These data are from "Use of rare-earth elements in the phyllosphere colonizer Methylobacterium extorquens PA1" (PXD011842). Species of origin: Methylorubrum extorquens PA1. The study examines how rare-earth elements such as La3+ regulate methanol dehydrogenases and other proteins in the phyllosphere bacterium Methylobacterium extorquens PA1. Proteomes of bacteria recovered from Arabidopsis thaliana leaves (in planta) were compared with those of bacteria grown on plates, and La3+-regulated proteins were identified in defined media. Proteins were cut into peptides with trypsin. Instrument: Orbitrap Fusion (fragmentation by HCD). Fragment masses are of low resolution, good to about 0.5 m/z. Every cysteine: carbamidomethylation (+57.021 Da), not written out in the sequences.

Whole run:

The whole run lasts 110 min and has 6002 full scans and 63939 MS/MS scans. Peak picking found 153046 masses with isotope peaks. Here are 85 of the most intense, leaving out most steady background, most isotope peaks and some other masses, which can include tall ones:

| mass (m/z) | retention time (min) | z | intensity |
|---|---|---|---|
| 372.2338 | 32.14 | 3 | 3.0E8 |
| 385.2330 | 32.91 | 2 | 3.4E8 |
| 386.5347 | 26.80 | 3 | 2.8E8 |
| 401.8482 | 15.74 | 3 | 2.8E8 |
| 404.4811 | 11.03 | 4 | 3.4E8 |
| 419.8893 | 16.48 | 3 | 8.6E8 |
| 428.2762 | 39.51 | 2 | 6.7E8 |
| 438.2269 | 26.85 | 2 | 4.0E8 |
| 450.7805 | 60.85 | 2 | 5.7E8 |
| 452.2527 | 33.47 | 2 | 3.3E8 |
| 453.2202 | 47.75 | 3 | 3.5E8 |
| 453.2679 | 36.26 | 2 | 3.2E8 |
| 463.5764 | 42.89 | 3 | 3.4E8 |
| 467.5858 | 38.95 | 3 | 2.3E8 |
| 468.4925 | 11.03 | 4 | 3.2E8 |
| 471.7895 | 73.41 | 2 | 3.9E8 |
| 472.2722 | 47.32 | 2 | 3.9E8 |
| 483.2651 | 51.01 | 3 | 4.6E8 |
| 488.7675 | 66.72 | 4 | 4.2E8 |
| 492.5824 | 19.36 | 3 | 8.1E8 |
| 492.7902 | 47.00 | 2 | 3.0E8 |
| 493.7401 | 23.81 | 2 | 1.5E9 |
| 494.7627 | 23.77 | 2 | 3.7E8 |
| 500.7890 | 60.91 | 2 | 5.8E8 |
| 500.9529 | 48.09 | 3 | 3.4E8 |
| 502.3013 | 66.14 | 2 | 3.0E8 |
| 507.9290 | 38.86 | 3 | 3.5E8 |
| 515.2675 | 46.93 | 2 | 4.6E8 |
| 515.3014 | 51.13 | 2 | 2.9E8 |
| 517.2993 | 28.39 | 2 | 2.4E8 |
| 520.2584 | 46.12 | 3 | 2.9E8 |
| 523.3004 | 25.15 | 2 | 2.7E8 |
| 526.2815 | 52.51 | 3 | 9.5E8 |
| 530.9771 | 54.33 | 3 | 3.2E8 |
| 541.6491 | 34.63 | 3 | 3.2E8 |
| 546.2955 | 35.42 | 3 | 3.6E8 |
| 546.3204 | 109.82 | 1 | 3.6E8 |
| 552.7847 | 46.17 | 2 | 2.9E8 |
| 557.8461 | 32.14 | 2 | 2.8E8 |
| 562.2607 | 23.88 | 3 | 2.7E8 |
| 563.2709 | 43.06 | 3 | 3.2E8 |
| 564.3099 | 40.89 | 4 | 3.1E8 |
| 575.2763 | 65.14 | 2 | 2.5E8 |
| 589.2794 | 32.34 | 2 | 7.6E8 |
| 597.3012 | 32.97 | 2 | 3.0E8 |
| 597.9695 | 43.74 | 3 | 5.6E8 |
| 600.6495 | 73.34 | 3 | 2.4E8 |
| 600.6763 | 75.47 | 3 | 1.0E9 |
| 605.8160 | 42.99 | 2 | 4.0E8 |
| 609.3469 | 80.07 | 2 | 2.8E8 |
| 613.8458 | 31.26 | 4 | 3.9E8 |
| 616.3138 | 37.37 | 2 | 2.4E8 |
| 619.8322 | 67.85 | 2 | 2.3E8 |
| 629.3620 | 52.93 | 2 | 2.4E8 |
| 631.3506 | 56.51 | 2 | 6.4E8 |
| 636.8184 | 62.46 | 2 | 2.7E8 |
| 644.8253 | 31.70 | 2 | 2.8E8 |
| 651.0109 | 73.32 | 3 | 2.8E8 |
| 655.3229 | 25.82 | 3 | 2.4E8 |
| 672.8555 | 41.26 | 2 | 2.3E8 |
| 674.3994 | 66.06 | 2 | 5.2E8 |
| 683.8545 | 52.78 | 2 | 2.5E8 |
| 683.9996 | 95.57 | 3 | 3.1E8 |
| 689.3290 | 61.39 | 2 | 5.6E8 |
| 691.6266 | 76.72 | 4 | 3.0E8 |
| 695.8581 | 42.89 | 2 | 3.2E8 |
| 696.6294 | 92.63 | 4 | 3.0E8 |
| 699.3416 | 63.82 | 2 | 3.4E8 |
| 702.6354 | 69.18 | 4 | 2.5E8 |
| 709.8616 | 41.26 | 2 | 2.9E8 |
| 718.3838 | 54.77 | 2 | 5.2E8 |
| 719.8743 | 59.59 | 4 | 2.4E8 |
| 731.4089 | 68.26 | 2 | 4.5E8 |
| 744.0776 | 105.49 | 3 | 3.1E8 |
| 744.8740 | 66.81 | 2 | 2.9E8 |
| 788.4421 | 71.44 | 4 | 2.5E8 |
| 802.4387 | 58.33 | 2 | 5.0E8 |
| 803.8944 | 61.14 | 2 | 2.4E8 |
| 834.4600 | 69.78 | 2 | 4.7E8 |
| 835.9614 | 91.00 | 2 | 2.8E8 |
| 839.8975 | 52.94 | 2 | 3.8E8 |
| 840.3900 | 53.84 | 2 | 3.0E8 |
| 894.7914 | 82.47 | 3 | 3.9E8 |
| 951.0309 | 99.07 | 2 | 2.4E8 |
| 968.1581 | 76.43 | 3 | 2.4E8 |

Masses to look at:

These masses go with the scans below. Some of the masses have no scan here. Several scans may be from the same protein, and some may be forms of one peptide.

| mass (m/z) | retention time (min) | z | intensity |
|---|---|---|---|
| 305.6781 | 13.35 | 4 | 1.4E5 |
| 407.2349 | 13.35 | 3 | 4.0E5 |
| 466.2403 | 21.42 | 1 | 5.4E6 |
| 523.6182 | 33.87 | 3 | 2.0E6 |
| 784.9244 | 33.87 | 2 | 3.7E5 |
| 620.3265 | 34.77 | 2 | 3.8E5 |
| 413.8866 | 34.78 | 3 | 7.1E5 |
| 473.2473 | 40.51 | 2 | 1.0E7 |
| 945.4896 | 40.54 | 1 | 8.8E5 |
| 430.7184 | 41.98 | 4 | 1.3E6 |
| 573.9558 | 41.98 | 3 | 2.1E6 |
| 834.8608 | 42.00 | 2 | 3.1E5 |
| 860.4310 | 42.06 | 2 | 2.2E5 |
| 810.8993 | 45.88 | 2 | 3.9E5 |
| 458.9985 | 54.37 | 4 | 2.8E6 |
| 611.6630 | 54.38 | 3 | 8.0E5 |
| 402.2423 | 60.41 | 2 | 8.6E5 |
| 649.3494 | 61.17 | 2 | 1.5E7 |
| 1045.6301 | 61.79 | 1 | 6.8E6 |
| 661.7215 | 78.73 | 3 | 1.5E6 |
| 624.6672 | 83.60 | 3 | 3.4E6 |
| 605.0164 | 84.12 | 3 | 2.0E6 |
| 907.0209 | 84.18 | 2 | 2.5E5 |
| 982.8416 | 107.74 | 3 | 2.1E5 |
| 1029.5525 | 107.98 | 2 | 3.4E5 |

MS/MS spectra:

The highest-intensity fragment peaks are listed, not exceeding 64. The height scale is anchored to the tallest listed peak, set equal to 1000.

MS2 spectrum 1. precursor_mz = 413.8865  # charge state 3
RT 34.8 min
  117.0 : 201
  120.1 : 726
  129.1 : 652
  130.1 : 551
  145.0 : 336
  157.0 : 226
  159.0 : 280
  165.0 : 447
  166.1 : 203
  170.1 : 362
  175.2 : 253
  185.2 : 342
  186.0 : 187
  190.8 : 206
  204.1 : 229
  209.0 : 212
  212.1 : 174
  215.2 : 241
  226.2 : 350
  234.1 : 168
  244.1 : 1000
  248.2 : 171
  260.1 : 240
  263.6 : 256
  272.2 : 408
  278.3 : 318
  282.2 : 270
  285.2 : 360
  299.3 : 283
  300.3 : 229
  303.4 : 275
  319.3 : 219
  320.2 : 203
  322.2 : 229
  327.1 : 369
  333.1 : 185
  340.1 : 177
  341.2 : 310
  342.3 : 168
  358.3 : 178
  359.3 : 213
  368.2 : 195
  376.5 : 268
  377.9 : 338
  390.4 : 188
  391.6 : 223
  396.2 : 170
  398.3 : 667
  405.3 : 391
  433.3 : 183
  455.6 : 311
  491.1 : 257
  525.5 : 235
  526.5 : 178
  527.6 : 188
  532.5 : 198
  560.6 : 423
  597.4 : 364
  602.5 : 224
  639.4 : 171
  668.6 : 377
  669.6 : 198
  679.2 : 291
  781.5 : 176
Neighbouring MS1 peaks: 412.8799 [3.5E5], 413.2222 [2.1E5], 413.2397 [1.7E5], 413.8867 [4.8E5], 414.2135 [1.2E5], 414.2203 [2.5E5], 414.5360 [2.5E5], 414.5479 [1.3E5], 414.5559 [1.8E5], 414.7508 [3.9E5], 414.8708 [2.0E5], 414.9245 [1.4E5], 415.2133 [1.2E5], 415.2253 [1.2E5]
Sequences that fit:
1. SGDAGALAAHLTR | 99%
From: Glycosyltransferase family 4 protein (KEC54_12585, A0AAX3WPJ8, Methylorubrum extorquens)
Fragment assignments:
  117.0 a2
  145.0 b2
  175.2 y1
  260.1 b3
  285.2 y8+++
  322.2 b8++
  391.6 y7++
  455.6 y9++
  491.1 y10++
  597.4 y5
  668.6 y6
  669.6 y6 M+1
  781.5 y7

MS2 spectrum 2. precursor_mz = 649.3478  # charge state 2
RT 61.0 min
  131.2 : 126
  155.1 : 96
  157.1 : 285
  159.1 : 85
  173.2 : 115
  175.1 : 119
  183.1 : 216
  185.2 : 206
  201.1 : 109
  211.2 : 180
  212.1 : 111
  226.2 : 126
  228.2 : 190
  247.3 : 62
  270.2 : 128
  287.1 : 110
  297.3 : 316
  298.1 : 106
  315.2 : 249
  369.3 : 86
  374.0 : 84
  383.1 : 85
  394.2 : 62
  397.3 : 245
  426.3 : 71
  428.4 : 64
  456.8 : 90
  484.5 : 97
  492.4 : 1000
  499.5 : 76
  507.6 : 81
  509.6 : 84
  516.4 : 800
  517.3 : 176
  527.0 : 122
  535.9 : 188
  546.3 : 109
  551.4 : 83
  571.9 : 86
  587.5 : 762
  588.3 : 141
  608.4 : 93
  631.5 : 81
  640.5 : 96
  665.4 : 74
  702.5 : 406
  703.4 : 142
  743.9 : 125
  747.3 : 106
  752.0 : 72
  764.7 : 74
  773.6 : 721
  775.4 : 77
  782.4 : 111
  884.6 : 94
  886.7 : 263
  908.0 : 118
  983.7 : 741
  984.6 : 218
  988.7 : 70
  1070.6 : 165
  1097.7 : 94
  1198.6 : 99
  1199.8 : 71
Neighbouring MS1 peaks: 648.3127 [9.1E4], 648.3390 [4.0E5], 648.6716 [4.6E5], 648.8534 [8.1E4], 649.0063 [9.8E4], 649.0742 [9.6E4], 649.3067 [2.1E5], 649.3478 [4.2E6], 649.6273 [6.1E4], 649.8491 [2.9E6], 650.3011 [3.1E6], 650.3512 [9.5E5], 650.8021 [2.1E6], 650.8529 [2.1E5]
Sequences that fit:
1. VGASPLADAPPFR | 99%
From: Cytochrome c (KEC54_07790, A0AAX3WLJ5, Methylorubrum extorquens)
Fragment assignments:
  157.1 b2
  175.1 y1
  228.2 b3
  287.1 a4
  297.3 b4-H2O
  315.2 b4
  394.2 b5-H2O
  492.4 y9++
  499.5 y4-NH3
  516.4 y4
  517.3 y4 M+1
  535.9 y10++
  587.5 y5
  640.5 parent-H2O++
  702.5 y6
  703.4 y6 M+1
  764.7 b9-H2O
  773.6 y7
  782.4 b9
  886.7 y8
  983.7 y9
  984.6 y9 M+1
  1070.6 y10
  1198.6 y12
  1199.8 y12 M+1

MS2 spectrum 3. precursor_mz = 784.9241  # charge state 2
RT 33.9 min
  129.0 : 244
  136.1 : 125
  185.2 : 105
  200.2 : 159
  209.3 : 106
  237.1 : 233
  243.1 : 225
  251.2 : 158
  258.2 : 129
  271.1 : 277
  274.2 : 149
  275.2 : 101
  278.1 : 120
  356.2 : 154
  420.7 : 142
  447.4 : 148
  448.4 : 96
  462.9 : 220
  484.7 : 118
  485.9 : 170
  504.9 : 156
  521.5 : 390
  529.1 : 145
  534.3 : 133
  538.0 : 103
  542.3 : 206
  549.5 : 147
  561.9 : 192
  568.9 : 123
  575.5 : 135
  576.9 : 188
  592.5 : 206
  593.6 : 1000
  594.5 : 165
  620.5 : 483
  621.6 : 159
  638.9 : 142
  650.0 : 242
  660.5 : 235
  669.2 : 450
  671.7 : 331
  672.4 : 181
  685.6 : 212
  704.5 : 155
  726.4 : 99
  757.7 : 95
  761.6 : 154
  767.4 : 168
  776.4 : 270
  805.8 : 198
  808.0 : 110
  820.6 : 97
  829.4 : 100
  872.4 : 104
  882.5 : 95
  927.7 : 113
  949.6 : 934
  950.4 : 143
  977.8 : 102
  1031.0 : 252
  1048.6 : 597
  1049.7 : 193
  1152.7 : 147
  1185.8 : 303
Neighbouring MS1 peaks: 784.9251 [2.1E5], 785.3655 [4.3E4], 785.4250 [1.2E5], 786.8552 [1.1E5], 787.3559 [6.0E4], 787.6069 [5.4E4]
Sequences that fit:
1. GAAAIHVSTGGLSTAQK | 99%
From: Putative NADH:flavin oxidoreductase/NADH oxidase (TK0001_3627, A0A2N9ASC7, Methylorubrum extorquens)
Fragment assignments:
  200.2 b3
  243.1 a4
  258.2 y2-NH3
  271.1 b4
  356.2 a5
  447.4 y4
  521.5 b6
  534.3 y5
  592.5 a7
  593.6 y12++
  620.5 b7
  621.6 b7 M+1
  650.0 y13++
  685.6 y14++
  704.5 y7
  761.6 y8
  949.6 y10
  1048.6 y11
  1049.7 y11 M+1
  1185.8 y12

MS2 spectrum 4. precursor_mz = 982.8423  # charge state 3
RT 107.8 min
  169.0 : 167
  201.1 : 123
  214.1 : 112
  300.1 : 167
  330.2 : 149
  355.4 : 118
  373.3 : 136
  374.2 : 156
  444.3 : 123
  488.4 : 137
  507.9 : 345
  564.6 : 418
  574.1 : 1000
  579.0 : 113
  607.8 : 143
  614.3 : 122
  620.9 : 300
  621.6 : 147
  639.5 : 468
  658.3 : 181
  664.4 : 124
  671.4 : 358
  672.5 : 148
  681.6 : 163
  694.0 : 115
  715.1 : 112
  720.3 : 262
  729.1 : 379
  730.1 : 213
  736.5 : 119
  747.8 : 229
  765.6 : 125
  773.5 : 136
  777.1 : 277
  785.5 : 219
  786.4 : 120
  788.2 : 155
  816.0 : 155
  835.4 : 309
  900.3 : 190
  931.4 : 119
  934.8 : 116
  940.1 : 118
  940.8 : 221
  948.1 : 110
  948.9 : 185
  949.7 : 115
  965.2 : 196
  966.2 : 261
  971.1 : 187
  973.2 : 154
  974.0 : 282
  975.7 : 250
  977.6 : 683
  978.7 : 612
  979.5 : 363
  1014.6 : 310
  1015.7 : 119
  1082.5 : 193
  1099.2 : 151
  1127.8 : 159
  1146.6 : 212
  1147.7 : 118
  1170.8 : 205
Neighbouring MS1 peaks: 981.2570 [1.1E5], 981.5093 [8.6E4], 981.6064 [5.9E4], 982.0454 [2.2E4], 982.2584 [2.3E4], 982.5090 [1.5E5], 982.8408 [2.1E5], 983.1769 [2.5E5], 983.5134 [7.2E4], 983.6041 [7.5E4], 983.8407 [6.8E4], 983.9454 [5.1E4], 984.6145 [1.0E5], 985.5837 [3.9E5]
Sequences that fit:
1. LREEPFELLLTDIVMPEM[+15.9949]DGIELAR at M+1 | 98%
From: Response regulator (BK022_11570, A0A1S1P663, Methylorubrum extorquens)
Fragment assignments:
  488.4 y4
  507.9 b8++
  564.6 b9++
  574.1 y10++
  620.9 b10++
  639.5 y11++
  658.3 y6
  671.4 b11++
  729.1 b12++
  773.5 y7
  785.5 b13++
  835.4 b14++
  940.1 b16-H2O++
  1014.6 b8
  1015.7 b8 M+1
  1127.8 b9
  1146.6 y10
  1147.7 y10 M+1

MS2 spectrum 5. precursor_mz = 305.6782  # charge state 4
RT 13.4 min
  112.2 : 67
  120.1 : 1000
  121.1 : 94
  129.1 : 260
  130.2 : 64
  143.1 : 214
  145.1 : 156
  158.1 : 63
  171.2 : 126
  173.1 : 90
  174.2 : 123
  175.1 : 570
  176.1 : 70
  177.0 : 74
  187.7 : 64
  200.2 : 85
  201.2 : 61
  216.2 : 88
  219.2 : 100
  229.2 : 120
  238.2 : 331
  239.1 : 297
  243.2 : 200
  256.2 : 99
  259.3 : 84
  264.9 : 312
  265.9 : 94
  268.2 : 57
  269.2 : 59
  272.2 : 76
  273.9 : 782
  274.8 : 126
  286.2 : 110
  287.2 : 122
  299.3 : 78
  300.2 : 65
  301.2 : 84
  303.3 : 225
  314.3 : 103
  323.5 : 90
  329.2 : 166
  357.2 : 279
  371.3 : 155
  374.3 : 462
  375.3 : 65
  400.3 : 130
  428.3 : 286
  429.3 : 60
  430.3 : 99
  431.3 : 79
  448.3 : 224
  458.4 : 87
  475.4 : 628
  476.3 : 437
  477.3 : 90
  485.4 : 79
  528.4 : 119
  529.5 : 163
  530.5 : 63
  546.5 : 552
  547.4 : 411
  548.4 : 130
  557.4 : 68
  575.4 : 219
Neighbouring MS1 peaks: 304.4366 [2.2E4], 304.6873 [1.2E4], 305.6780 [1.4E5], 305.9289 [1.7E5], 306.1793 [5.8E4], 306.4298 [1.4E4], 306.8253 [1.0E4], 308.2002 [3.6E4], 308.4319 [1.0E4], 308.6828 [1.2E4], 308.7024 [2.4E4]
Sequences that fit:
1. VRDGFVATAKR | 99%
From: Putative NADH:flavin oxidoreductase/NADH oxidase (TK0001_3627, A0A2N9ASC7, Methylorubrum extorquens)
Fragment assignments:
  120.1 immonium F
  158.1 y1-NH3
  175.1 y1
  187.7 y3++
  238.2 b2-H2O or y4++
  256.2 b2
  264.9 y7+++ or y5-H2O++
  273.9 y5++
  303.3 y2
  323.5 y6++
  371.3 b3
  374.3 y3
  375.3 y3 M+1
  400.3 a4
  428.3 b4
  429.3 b4 M+1
  458.4 y4-NH3
  475.4 y4
  546.5 y5
  557.4 b5-H2O
  575.4 b5

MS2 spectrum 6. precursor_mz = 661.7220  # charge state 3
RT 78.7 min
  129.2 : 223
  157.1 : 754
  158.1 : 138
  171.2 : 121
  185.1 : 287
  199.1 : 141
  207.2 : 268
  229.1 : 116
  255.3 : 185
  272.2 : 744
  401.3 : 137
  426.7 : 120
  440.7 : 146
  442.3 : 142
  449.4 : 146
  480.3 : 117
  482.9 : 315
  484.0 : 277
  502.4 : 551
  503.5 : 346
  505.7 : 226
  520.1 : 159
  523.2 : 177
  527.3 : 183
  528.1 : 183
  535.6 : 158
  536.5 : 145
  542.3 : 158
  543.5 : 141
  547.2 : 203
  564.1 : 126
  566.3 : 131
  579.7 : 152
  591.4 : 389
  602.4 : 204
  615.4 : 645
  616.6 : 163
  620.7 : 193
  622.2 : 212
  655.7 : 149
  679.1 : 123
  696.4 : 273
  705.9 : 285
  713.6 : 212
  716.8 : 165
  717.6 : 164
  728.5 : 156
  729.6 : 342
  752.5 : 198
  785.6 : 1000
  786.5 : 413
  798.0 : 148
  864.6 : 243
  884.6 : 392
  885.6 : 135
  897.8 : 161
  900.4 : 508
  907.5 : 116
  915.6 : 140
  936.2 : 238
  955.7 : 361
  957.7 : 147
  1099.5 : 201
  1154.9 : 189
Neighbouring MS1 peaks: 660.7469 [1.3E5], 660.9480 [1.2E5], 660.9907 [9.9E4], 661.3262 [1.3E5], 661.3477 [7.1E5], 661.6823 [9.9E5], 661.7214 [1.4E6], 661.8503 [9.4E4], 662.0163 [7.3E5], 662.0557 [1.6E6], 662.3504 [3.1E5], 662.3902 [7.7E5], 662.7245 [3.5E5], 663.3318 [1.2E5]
Sequences that fit:
1. IKAETGLTTIAVGLITEPR | 99%
From: Putative NADH:flavin oxidoreductase/NADH oxidase (TK0001_3627, A0A2N9ASC7, Methylorubrum extorquens)
Fragment assignments:
  157.1 y1-H2O or b3++
  255.3 y2-NH3
  272.2 y2
  401.3 y3
  442.3 b4
  449.4 b9-H2O++
  502.4 y4
  615.4 y5
  616.6 y5 M+1
  696.4 b7-NH3
  713.6 b7
  728.5 y6
  785.6 y7
  786.5 y7 M+1
  884.6 y8
  885.6 y8 M+1
  915.6 b9
  955.7 y9
  1099.5 b11

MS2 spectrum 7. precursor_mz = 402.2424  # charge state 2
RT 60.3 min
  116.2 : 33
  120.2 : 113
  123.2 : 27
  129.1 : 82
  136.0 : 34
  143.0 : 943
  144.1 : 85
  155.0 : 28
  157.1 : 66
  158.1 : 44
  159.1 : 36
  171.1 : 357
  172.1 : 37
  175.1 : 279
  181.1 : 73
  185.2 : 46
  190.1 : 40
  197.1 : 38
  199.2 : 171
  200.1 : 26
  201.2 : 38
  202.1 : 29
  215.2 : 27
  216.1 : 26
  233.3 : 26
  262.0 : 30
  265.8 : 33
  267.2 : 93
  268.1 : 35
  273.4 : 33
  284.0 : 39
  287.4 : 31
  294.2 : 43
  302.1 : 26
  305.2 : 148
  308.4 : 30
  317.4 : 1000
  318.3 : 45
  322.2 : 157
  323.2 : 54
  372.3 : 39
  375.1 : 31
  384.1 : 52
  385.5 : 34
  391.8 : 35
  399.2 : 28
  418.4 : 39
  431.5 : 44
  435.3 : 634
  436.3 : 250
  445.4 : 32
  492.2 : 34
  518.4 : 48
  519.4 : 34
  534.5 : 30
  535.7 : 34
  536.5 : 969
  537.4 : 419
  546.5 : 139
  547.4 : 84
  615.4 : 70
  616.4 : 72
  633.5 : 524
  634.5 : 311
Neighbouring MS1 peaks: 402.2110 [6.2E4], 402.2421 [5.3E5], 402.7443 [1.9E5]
Sequences that fit:
1. GLPTIFR | 50%
2. GLPTLFR | 50%
The sequence fits with Ile and with Leu.
From: Glycosyltransferase family 4 protein (KEC54_12585, A0AAX3WPJ8, Methylorubrum extorquens)
Fragment assignments, taking the likeliest candidate:
  120.2 immonium F
  143.0 a2
  171.1 b2
  175.1 y1
  305.2 y2-NH3
  317.4 y5++
  322.2 y2
  435.3 y3
  436.3 y3 M+1
  518.4 y4-H2O
  536.5 y4
  537.4 y4 M+1
  615.4 y5-H2O
  616.4 y5-NH3
  633.5 y5

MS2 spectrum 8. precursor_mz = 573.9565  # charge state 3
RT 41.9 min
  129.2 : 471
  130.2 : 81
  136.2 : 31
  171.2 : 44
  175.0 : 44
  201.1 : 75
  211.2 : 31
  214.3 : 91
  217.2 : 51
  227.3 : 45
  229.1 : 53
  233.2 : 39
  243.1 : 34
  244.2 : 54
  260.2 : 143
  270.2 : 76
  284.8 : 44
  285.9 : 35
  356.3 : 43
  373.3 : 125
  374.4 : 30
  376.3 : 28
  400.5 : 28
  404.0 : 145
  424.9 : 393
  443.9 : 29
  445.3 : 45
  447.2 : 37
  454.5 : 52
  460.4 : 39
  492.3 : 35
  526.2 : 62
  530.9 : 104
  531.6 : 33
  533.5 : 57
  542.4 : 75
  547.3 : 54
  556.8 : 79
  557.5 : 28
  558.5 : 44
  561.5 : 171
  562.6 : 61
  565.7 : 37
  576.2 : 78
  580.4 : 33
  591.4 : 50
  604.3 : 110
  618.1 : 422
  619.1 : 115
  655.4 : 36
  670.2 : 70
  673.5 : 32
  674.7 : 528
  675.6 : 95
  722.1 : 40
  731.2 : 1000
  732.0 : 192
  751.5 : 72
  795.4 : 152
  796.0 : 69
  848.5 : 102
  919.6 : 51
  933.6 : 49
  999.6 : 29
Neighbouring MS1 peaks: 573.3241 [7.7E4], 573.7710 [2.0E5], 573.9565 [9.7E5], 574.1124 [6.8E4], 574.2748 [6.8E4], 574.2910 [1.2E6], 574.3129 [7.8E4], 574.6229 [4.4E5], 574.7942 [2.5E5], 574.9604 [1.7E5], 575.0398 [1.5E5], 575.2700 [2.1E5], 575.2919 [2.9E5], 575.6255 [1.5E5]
Sequences that fit:
1. MKILLAEDDNDMRR | 99%
From: Response regulator (BK022_11570, A0A1S1P663, Methylorubrum extorquens)
Fragment assignments:
  243.1 b2-NH3
  260.2 b2
  356.3 b3-NH3
  373.3 b3
  374.4 b3 M+1
  404.0 y6++
  561.5 y9++
  618.1 y10++
  674.7 y11++
  731.2 y12++
  795.4 y13++

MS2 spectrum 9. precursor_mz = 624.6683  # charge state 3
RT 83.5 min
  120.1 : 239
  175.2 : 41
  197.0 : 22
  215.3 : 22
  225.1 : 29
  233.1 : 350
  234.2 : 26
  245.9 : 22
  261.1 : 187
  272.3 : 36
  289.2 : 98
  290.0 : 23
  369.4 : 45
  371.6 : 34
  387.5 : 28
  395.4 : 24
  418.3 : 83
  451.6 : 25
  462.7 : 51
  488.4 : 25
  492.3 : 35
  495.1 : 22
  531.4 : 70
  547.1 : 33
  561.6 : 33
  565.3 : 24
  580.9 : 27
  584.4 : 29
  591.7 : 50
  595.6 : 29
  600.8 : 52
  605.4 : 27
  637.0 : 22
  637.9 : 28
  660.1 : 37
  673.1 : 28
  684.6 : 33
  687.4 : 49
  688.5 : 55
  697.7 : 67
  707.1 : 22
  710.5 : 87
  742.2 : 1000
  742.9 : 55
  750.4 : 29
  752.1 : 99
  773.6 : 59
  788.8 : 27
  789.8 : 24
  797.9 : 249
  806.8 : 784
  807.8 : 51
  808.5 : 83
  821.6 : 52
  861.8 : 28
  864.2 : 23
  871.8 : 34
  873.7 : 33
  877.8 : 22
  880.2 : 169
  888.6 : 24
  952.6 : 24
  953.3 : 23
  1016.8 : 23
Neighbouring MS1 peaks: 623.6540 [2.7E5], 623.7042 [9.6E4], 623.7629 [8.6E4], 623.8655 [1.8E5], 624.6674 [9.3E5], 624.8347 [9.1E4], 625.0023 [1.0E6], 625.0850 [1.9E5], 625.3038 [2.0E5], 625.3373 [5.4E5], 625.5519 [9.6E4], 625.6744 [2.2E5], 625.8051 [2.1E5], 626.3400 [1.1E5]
Sequences that fit:
1. LFEPLRLDDLELENR | 99%
From: Putative NADH:flavin oxidoreductase/NADH oxidase (TK0001_3627, A0A2N9ASC7, Methylorubrum extorquens)
Fragment assignments:
  120.1 immonium F
  175.2 y1
  233.1 a2
  261.1 b2
  272.3 y2-NH3
  289.2 y2
  418.3 y3
  531.4 y4
  637.0 y10++
  742.2 y12++
  773.6 y6
  797.9 y13-H2O++ or y13-NH3++
  806.8 y13++
  880.2 y14++
  888.6 y7

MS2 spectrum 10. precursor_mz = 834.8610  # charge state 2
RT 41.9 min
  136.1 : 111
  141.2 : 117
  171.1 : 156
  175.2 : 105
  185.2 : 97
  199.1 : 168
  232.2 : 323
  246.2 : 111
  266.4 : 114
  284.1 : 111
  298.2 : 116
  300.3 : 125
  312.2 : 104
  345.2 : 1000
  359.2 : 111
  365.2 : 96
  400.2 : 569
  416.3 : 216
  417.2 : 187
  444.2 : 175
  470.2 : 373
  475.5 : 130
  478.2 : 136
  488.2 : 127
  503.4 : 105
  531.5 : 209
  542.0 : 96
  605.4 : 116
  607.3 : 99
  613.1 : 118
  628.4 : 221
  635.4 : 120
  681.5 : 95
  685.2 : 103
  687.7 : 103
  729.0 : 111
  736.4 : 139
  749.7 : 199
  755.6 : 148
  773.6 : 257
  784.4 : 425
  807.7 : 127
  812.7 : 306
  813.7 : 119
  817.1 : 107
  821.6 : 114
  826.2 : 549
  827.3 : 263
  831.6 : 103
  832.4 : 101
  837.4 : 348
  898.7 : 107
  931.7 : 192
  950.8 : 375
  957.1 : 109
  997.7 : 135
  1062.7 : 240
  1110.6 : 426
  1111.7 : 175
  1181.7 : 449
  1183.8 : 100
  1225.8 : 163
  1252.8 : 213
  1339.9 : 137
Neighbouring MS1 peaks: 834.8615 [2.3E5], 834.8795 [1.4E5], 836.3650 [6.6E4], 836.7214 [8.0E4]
Sequences that fit:
1. TPMSAACLTTNCDAR | 99%
From: Glycosyltransferase family 4 protein (KEC54_12585, A0AAX3WPJ8, Methylorubrum extorquens)
Fragment assignments:
  171.1 a2
  175.2 y1
  199.1 b2
  246.2 y2
  312.2 b3-H2O
  470.2 b5-H2O
  488.2 b5
  503.4 y4-H2O
  531.5 a6
  635.4 y5
  736.4 y6
  784.4 y14++
  826.2 parent-H2O++
  837.4 y7
  950.8 y8
  1110.6 y9
  1111.7 y9 M+1
  1181.7 y10
  1252.8 y11
  1339.9 y12

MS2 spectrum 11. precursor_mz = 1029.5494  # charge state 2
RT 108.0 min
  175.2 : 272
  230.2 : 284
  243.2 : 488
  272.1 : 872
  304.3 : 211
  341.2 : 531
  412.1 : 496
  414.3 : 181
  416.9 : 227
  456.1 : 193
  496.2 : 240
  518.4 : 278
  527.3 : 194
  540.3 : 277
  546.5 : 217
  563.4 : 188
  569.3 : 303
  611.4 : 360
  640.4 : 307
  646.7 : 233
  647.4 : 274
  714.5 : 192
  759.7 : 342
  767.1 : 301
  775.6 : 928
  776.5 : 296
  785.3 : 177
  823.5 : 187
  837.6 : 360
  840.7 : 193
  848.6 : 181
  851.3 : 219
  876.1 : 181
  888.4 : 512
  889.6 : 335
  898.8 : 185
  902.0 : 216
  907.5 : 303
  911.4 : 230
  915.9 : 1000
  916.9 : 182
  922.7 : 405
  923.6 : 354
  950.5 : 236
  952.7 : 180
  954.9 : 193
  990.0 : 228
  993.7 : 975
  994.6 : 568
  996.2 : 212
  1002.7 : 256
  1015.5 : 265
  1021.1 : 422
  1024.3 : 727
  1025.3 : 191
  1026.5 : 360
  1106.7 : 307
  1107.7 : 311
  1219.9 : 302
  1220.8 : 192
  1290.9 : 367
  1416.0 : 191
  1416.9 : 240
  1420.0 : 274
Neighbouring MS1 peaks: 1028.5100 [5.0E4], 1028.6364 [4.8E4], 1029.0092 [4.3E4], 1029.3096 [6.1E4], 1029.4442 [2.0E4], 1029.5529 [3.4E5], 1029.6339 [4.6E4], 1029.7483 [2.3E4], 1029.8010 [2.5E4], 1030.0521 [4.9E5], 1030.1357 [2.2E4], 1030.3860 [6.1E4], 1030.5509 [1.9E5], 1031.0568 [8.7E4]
Sequences that fit:
1. LDPDQAQALIAYLQTLER | 99%
From: Cytochrome c (KEC54_07790, A0AAX3WLJ5, Methylorubrum extorquens)
Fragment assignments:
  175.2 y1
  304.3 y2
  518.4 y4
  569.3 b5
  640.4 b6
  646.7 y5
  759.7 y6
  915.9 y16++
  922.7 y7
  952.7 b9
  993.7 y8
  994.6 y8 M+1
  1106.7 y9
  1219.9 y10
  1220.8 y10 M+1
  1290.9 y11

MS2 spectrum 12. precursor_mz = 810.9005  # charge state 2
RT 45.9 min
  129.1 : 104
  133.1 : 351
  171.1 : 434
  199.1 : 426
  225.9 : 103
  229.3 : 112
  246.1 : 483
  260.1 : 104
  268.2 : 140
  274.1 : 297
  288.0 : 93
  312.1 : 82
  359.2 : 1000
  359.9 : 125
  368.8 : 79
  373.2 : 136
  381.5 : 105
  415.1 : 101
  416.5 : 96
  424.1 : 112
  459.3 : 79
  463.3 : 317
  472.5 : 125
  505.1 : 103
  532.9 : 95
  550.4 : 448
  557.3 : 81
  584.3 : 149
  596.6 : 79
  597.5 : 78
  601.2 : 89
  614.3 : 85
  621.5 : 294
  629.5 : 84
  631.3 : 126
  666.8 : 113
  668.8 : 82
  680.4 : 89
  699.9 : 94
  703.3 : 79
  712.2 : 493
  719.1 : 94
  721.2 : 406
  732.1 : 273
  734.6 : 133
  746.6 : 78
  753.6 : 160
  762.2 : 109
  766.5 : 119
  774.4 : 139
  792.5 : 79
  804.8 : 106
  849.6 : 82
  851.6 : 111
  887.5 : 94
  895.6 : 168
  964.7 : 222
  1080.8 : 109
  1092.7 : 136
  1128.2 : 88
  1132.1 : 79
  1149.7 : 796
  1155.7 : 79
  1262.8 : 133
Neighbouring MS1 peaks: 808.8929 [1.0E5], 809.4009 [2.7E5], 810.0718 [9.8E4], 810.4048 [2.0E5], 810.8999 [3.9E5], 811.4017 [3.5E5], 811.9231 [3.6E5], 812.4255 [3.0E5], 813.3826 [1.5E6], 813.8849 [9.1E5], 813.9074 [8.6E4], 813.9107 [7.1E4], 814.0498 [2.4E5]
Sequences that fit:
1. VVCLGQDDIASTTNK | 99%
From: Glycosyltransferase family 4 protein (KEC54_12585, A0AAX3WPJ8, Methylorubrum extorquens)
Fragment assignments:
  129.1 y1-H2O
  171.1 a2
  199.1 b2
  359.2 b3
  463.3 y4
  472.5 b4
  550.4 y5
  621.5 y6
  629.5 a6
  712.2 y13++
  734.6 y7
  849.6 y8
  887.5 b8
  964.7 y9
  1092.7 y10
  1149.7 y11
  1262.8 y12

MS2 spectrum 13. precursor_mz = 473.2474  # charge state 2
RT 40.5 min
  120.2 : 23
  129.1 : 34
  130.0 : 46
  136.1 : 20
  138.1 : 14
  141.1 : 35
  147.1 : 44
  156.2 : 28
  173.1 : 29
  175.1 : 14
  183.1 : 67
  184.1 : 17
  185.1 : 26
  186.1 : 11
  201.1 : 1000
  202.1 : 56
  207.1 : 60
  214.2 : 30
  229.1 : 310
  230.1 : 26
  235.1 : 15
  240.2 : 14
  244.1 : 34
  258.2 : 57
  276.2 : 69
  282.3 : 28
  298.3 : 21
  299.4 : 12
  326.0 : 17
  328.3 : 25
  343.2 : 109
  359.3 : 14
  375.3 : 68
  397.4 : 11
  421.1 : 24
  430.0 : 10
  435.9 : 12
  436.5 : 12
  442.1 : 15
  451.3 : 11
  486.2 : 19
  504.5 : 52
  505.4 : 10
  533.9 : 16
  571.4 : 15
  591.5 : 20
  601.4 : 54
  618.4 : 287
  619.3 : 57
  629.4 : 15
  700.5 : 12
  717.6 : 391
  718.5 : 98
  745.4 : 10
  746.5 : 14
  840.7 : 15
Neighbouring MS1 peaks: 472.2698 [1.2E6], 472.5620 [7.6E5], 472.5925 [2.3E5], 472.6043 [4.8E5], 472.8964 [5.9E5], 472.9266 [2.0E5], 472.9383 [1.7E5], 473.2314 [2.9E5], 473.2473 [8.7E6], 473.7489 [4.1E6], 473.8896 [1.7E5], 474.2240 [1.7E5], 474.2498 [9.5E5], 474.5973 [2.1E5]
Sequences that fit:
1. DLVNEVEK | 99%
From: Response regulator (BK022_11570, A0A1S1P663, Methylorubrum extorquens)
Fragment assignments:
  129.1 y1-H2O
  147.1 y1
  201.1 a2
  229.1 b2
  258.2 y2-H2O
  276.2 y2
  328.3 b3
  375.3 y3
  504.5 y4
  505.4 y4 M+1
  601.4 y5-NH3
  618.4 y5
  619.3 y5 M+1
  717.6 y6
  718.5 y6 M+1

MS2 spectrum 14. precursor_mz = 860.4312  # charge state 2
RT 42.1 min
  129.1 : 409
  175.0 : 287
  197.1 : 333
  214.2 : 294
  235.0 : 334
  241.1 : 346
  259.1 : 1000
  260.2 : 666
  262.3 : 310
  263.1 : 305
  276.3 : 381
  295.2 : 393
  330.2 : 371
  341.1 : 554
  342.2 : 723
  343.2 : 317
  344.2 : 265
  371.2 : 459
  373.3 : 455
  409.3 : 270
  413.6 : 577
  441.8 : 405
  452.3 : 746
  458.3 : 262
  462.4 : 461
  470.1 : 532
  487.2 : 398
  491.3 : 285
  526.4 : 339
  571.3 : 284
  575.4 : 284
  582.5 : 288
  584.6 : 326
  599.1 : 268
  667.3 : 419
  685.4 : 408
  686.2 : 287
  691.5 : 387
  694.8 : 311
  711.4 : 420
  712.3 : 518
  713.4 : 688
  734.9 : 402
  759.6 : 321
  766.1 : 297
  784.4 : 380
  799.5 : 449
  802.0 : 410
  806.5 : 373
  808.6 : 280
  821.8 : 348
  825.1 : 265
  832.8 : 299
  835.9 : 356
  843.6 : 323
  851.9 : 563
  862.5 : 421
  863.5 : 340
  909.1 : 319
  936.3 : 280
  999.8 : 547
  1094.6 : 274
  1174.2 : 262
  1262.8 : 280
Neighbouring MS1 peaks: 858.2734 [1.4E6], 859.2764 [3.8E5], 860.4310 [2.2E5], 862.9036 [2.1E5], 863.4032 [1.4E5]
Sequences that fit:
1. MKILLAEDDNDMRR | 99%
From: Response regulator (BK022_11570, A0A1S1P663, Methylorubrum extorquens)
Fragment assignments:
  175.0 y1
  373.3 b3
  458.3 a4
  462.4 y3
  571.3 a5
  582.5 b5-NH3
  691.5 y5
  799.5 b7
  806.5 y6

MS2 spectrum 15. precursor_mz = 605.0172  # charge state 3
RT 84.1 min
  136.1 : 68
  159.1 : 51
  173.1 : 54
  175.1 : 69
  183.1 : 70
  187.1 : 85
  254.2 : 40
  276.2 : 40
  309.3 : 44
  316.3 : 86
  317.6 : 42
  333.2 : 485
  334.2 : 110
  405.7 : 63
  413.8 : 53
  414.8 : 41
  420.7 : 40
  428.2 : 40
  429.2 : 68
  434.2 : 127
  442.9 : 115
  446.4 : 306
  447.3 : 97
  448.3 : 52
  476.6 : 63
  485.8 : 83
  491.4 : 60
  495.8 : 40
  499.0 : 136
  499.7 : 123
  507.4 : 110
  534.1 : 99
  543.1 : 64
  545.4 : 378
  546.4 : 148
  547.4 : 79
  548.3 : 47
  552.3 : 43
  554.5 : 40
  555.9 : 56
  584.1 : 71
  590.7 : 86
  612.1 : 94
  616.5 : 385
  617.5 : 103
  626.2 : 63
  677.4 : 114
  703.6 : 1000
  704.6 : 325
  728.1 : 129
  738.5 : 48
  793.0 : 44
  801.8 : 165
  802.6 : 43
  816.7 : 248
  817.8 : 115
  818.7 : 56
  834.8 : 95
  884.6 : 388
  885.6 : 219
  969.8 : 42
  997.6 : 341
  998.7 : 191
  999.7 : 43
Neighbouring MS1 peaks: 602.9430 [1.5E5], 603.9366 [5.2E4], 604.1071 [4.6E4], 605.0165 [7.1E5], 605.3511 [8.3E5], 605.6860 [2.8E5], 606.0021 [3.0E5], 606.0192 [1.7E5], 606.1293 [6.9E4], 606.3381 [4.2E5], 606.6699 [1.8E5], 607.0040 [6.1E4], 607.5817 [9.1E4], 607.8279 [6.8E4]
Sequences that fit:
1. IAHGLYTAGLISAVLGTR | 99%
From: 3-hydroxybutyryl-CoA dehydratase (croR, A0A1S1NVD2, Methylorubrum extorquens)
Fragment assignments:
  136.1 immonium Y
  175.1 y1
  276.2 y2
  316.3 y3-NH3
  333.2 y3
  442.9 b9++
  446.4 y4
  447.3 y4 M+1
  499.7 b10++
  545.4 y5
  546.4 y5 M+1
  555.9 b11++
  590.7 b12-H2O++
  616.5 y6
  617.5 y6 M+1
  703.6 y7
  704.6 y7 M+1
  738.5 b7-H2O
  816.7 y8
  817.8 y8 M+1
  884.6 b9
  885.6 b9 M+1
  997.6 b10
  998.7 b10 M+1

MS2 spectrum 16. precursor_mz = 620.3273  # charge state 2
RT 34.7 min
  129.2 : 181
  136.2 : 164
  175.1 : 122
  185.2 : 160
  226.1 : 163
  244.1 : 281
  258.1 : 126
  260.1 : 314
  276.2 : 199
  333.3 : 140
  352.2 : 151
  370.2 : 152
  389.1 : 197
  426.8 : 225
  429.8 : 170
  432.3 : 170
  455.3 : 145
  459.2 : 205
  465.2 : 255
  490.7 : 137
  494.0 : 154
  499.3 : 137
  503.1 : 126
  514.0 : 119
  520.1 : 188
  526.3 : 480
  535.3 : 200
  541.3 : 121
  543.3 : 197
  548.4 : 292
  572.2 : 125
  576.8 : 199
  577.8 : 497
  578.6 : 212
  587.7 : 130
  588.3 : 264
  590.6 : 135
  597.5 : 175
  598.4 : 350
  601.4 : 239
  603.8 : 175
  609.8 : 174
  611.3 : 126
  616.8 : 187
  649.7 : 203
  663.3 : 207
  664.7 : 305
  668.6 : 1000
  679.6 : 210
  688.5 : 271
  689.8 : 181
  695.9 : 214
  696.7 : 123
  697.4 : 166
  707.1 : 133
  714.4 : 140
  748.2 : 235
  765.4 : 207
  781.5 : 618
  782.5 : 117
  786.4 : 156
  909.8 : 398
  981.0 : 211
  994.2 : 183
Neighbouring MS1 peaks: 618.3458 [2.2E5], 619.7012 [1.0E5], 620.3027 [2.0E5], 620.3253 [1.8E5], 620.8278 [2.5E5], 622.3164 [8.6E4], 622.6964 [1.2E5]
The same neutral mass as scan 1, in a different charge state and at about the same time. Shared peaks include scan 1's b3, y1, y5, y6, y7 and y9++.
Sequences that fit:
1. SGDAGALAAHLTR | 99%
From: Glycosyltransferase family 4 protein (KEC54_12585, A0AAX3WPJ8, Methylorubrum extorquens)
Fragment assignments:
  175.1 y1
  260.1 b3
  276.2 y2
  370.2 b5-H2O
  455.3 y9++
  459.2 b6
  526.3 y4
  548.4 y11++
  597.5 y5
  611.3 parent-H2O++
  668.6 y6
  714.4 b9
  781.5 y7
  782.5 y7 M+1
  909.8 y9

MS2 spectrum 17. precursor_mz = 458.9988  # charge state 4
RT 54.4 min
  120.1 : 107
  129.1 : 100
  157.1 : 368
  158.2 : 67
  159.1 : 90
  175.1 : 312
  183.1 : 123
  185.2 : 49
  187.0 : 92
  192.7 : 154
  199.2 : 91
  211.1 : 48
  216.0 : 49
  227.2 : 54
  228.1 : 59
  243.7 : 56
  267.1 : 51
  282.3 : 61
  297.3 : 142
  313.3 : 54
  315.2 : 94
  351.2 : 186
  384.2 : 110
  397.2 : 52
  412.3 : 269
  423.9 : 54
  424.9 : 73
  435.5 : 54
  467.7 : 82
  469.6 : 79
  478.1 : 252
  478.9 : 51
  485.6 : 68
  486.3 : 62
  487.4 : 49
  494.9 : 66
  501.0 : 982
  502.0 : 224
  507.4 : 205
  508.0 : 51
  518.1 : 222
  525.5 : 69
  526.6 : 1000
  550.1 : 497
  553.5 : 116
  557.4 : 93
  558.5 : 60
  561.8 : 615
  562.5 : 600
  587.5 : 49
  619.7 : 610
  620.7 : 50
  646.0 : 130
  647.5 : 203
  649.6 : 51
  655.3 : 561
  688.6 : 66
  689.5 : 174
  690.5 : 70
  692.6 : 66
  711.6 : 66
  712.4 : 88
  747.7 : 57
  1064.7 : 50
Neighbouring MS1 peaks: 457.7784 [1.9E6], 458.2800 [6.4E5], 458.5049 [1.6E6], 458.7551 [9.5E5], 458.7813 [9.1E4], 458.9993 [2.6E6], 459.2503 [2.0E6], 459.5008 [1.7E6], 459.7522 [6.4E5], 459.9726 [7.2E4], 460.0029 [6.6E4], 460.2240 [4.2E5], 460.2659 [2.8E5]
Against scan 2, the neutral mass is about 535.29 Da heavier. Shared peaks include scan 2's b3, b4 and y1.
Sequences that fit:
1. VGASPLADAPPFRELHR | 99%
From: Cytochrome c (KEC54_07790, A0AAX3WLJ5, Methylorubrum extorquens)
Fragment assignments:
  120.1 immonium F
  129.1 a2
  157.1 b2 or y1-H2O
  175.1 y1
  228.1 b3
  297.3 b4-H2O
  315.2 b4
  351.2 y8+++
  384.2 a5
  412.3 b5
  478.1 y7++
  507.4 b6-H2O or y13+++
  525.5 b6
  526.6 y8++
  561.8 y9++
  562.5 b12++
  619.7 y10++
  646.0 y11-H2O++
  655.3 y11++

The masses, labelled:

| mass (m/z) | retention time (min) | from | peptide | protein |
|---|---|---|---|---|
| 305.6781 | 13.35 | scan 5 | VRDGFVATAKR | Putative NADH:flavin oxidoreductase/NADH oxidase (A0A2N9ASC7) |
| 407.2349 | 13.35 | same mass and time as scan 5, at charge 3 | VRDGFVATAKR | Putative NADH:flavin oxidoreductase/NADH oxidase (A0A2N9ASC7) |
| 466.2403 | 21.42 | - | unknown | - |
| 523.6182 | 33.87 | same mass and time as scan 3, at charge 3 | GAAAIHVSTGGLSTAQK | Putative NADH:flavin oxidoreductase/NADH oxidase (A0A2N9ASC7) |
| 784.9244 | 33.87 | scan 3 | GAAAIHVSTGGLSTAQK | Putative NADH:flavin oxidoreductase/NADH oxidase (A0A2N9ASC7) |
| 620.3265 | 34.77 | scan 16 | SGDAGALAAHLTR | Glycosyltransferase family 4 protein (A0AAX3WPJ8) |
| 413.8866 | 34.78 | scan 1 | SGDAGALAAHLTR | Glycosyltransferase family 4 protein (A0AAX3WPJ8) |
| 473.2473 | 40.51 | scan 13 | DLVNEVEK | Response regulator (A0A1S1P663) |
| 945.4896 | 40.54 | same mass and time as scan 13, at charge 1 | DLVNEVEK | Response regulator (A0A1S1P663) |
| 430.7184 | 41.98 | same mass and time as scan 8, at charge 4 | MKILLAEDDNDMRR | Response regulator (A0A1S1P663) |
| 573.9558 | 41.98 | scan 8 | MKILLAEDDNDMRR | Response regulator (A0A1S1P663) |
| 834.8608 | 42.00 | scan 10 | TPMSAACLTTNCDAR | Glycosyltransferase family 4 protein (A0AAX3WPJ8) |
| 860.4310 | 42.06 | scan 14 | MKILLAEDDNDMRR | Response regulator (A0A1S1P663) |
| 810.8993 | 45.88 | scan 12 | VVCLGQDDIASTTNK | Glycosyltransferase family 4 protein (A0AAX3WPJ8) |
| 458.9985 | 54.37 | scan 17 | VGASPLADAPPFRELHR | Cytochrome c (A0AAX3WLJ5) |
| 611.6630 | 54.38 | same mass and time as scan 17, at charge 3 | VGASPLADAPPFRELHR | Cytochrome c (A0AAX3WLJ5) |
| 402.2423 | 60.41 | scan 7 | GLPTIFR (I or L uncertain) | Glycosyltransferase family 4 protein (A0AAX3WPJ8) |
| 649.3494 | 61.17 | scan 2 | VGASPLADAPPFR | Cytochrome c (A0AAX3WLJ5) |
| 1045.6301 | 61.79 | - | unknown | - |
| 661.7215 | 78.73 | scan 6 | IKAETGLTTIAVGLITEPR | Putative NADH:flavin oxidoreductase/NADH oxidase (A0A2N9ASC7) |
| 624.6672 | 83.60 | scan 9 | LFEPLRLDDLELENR | Putative NADH:flavin oxidoreductase/NADH oxidase (A0A2N9ASC7) |
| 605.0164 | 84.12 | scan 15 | IAHGLYTAGLISAVLGTR | croR |
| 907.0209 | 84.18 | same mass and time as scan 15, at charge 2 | IAHGLYTAGLISAVLGTR | croR |
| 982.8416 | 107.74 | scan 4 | LREEPFELLLTDIVMPEM[+15.9949]DGIELAR at M+1 | Response regulator (A0A1S1P663) |
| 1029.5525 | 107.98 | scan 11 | LDPDQAQALIAYLQTLER | Cytochrome c (A0AAX3WLJ5) |

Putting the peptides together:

- Scans 1, 7, 10, 12 and 16: 4 peptides of Glycosyltransferase family 4 protein (KEC54_12585, A0AAX3WPJ8, Methylorubrum extorquens). These scans cover residues 54-68, 151-165, 185-191 and 349-361 of its 423 residues.
- Scans 2, 11 and 17: 3 peptides of Cytochrome c (KEC54_07790, A0AAX3WLJ5, Methylorubrum extorquens). These scans cover residues 48-64 and 91-108 of its 108 residues.
- Scans 3, 5, 6 and 9: 4 peptides of Putative NADH:flavin oxidoreductase/NADH oxidase (TK0001_3627, A0A2N9ASC7, Methylorubrum extorquens). These scans cover residues 5-19, 157-167, 259-275 and 290-308 of its 372 residues.
- Scans 4, 8, 13 and 14: 3 peptides of Response regulator (BK022_11570, A0A1S1P663, Methylorubrum extorquens). These scans cover residues 1-14, 40-64 and 107-114 of its 118 residues.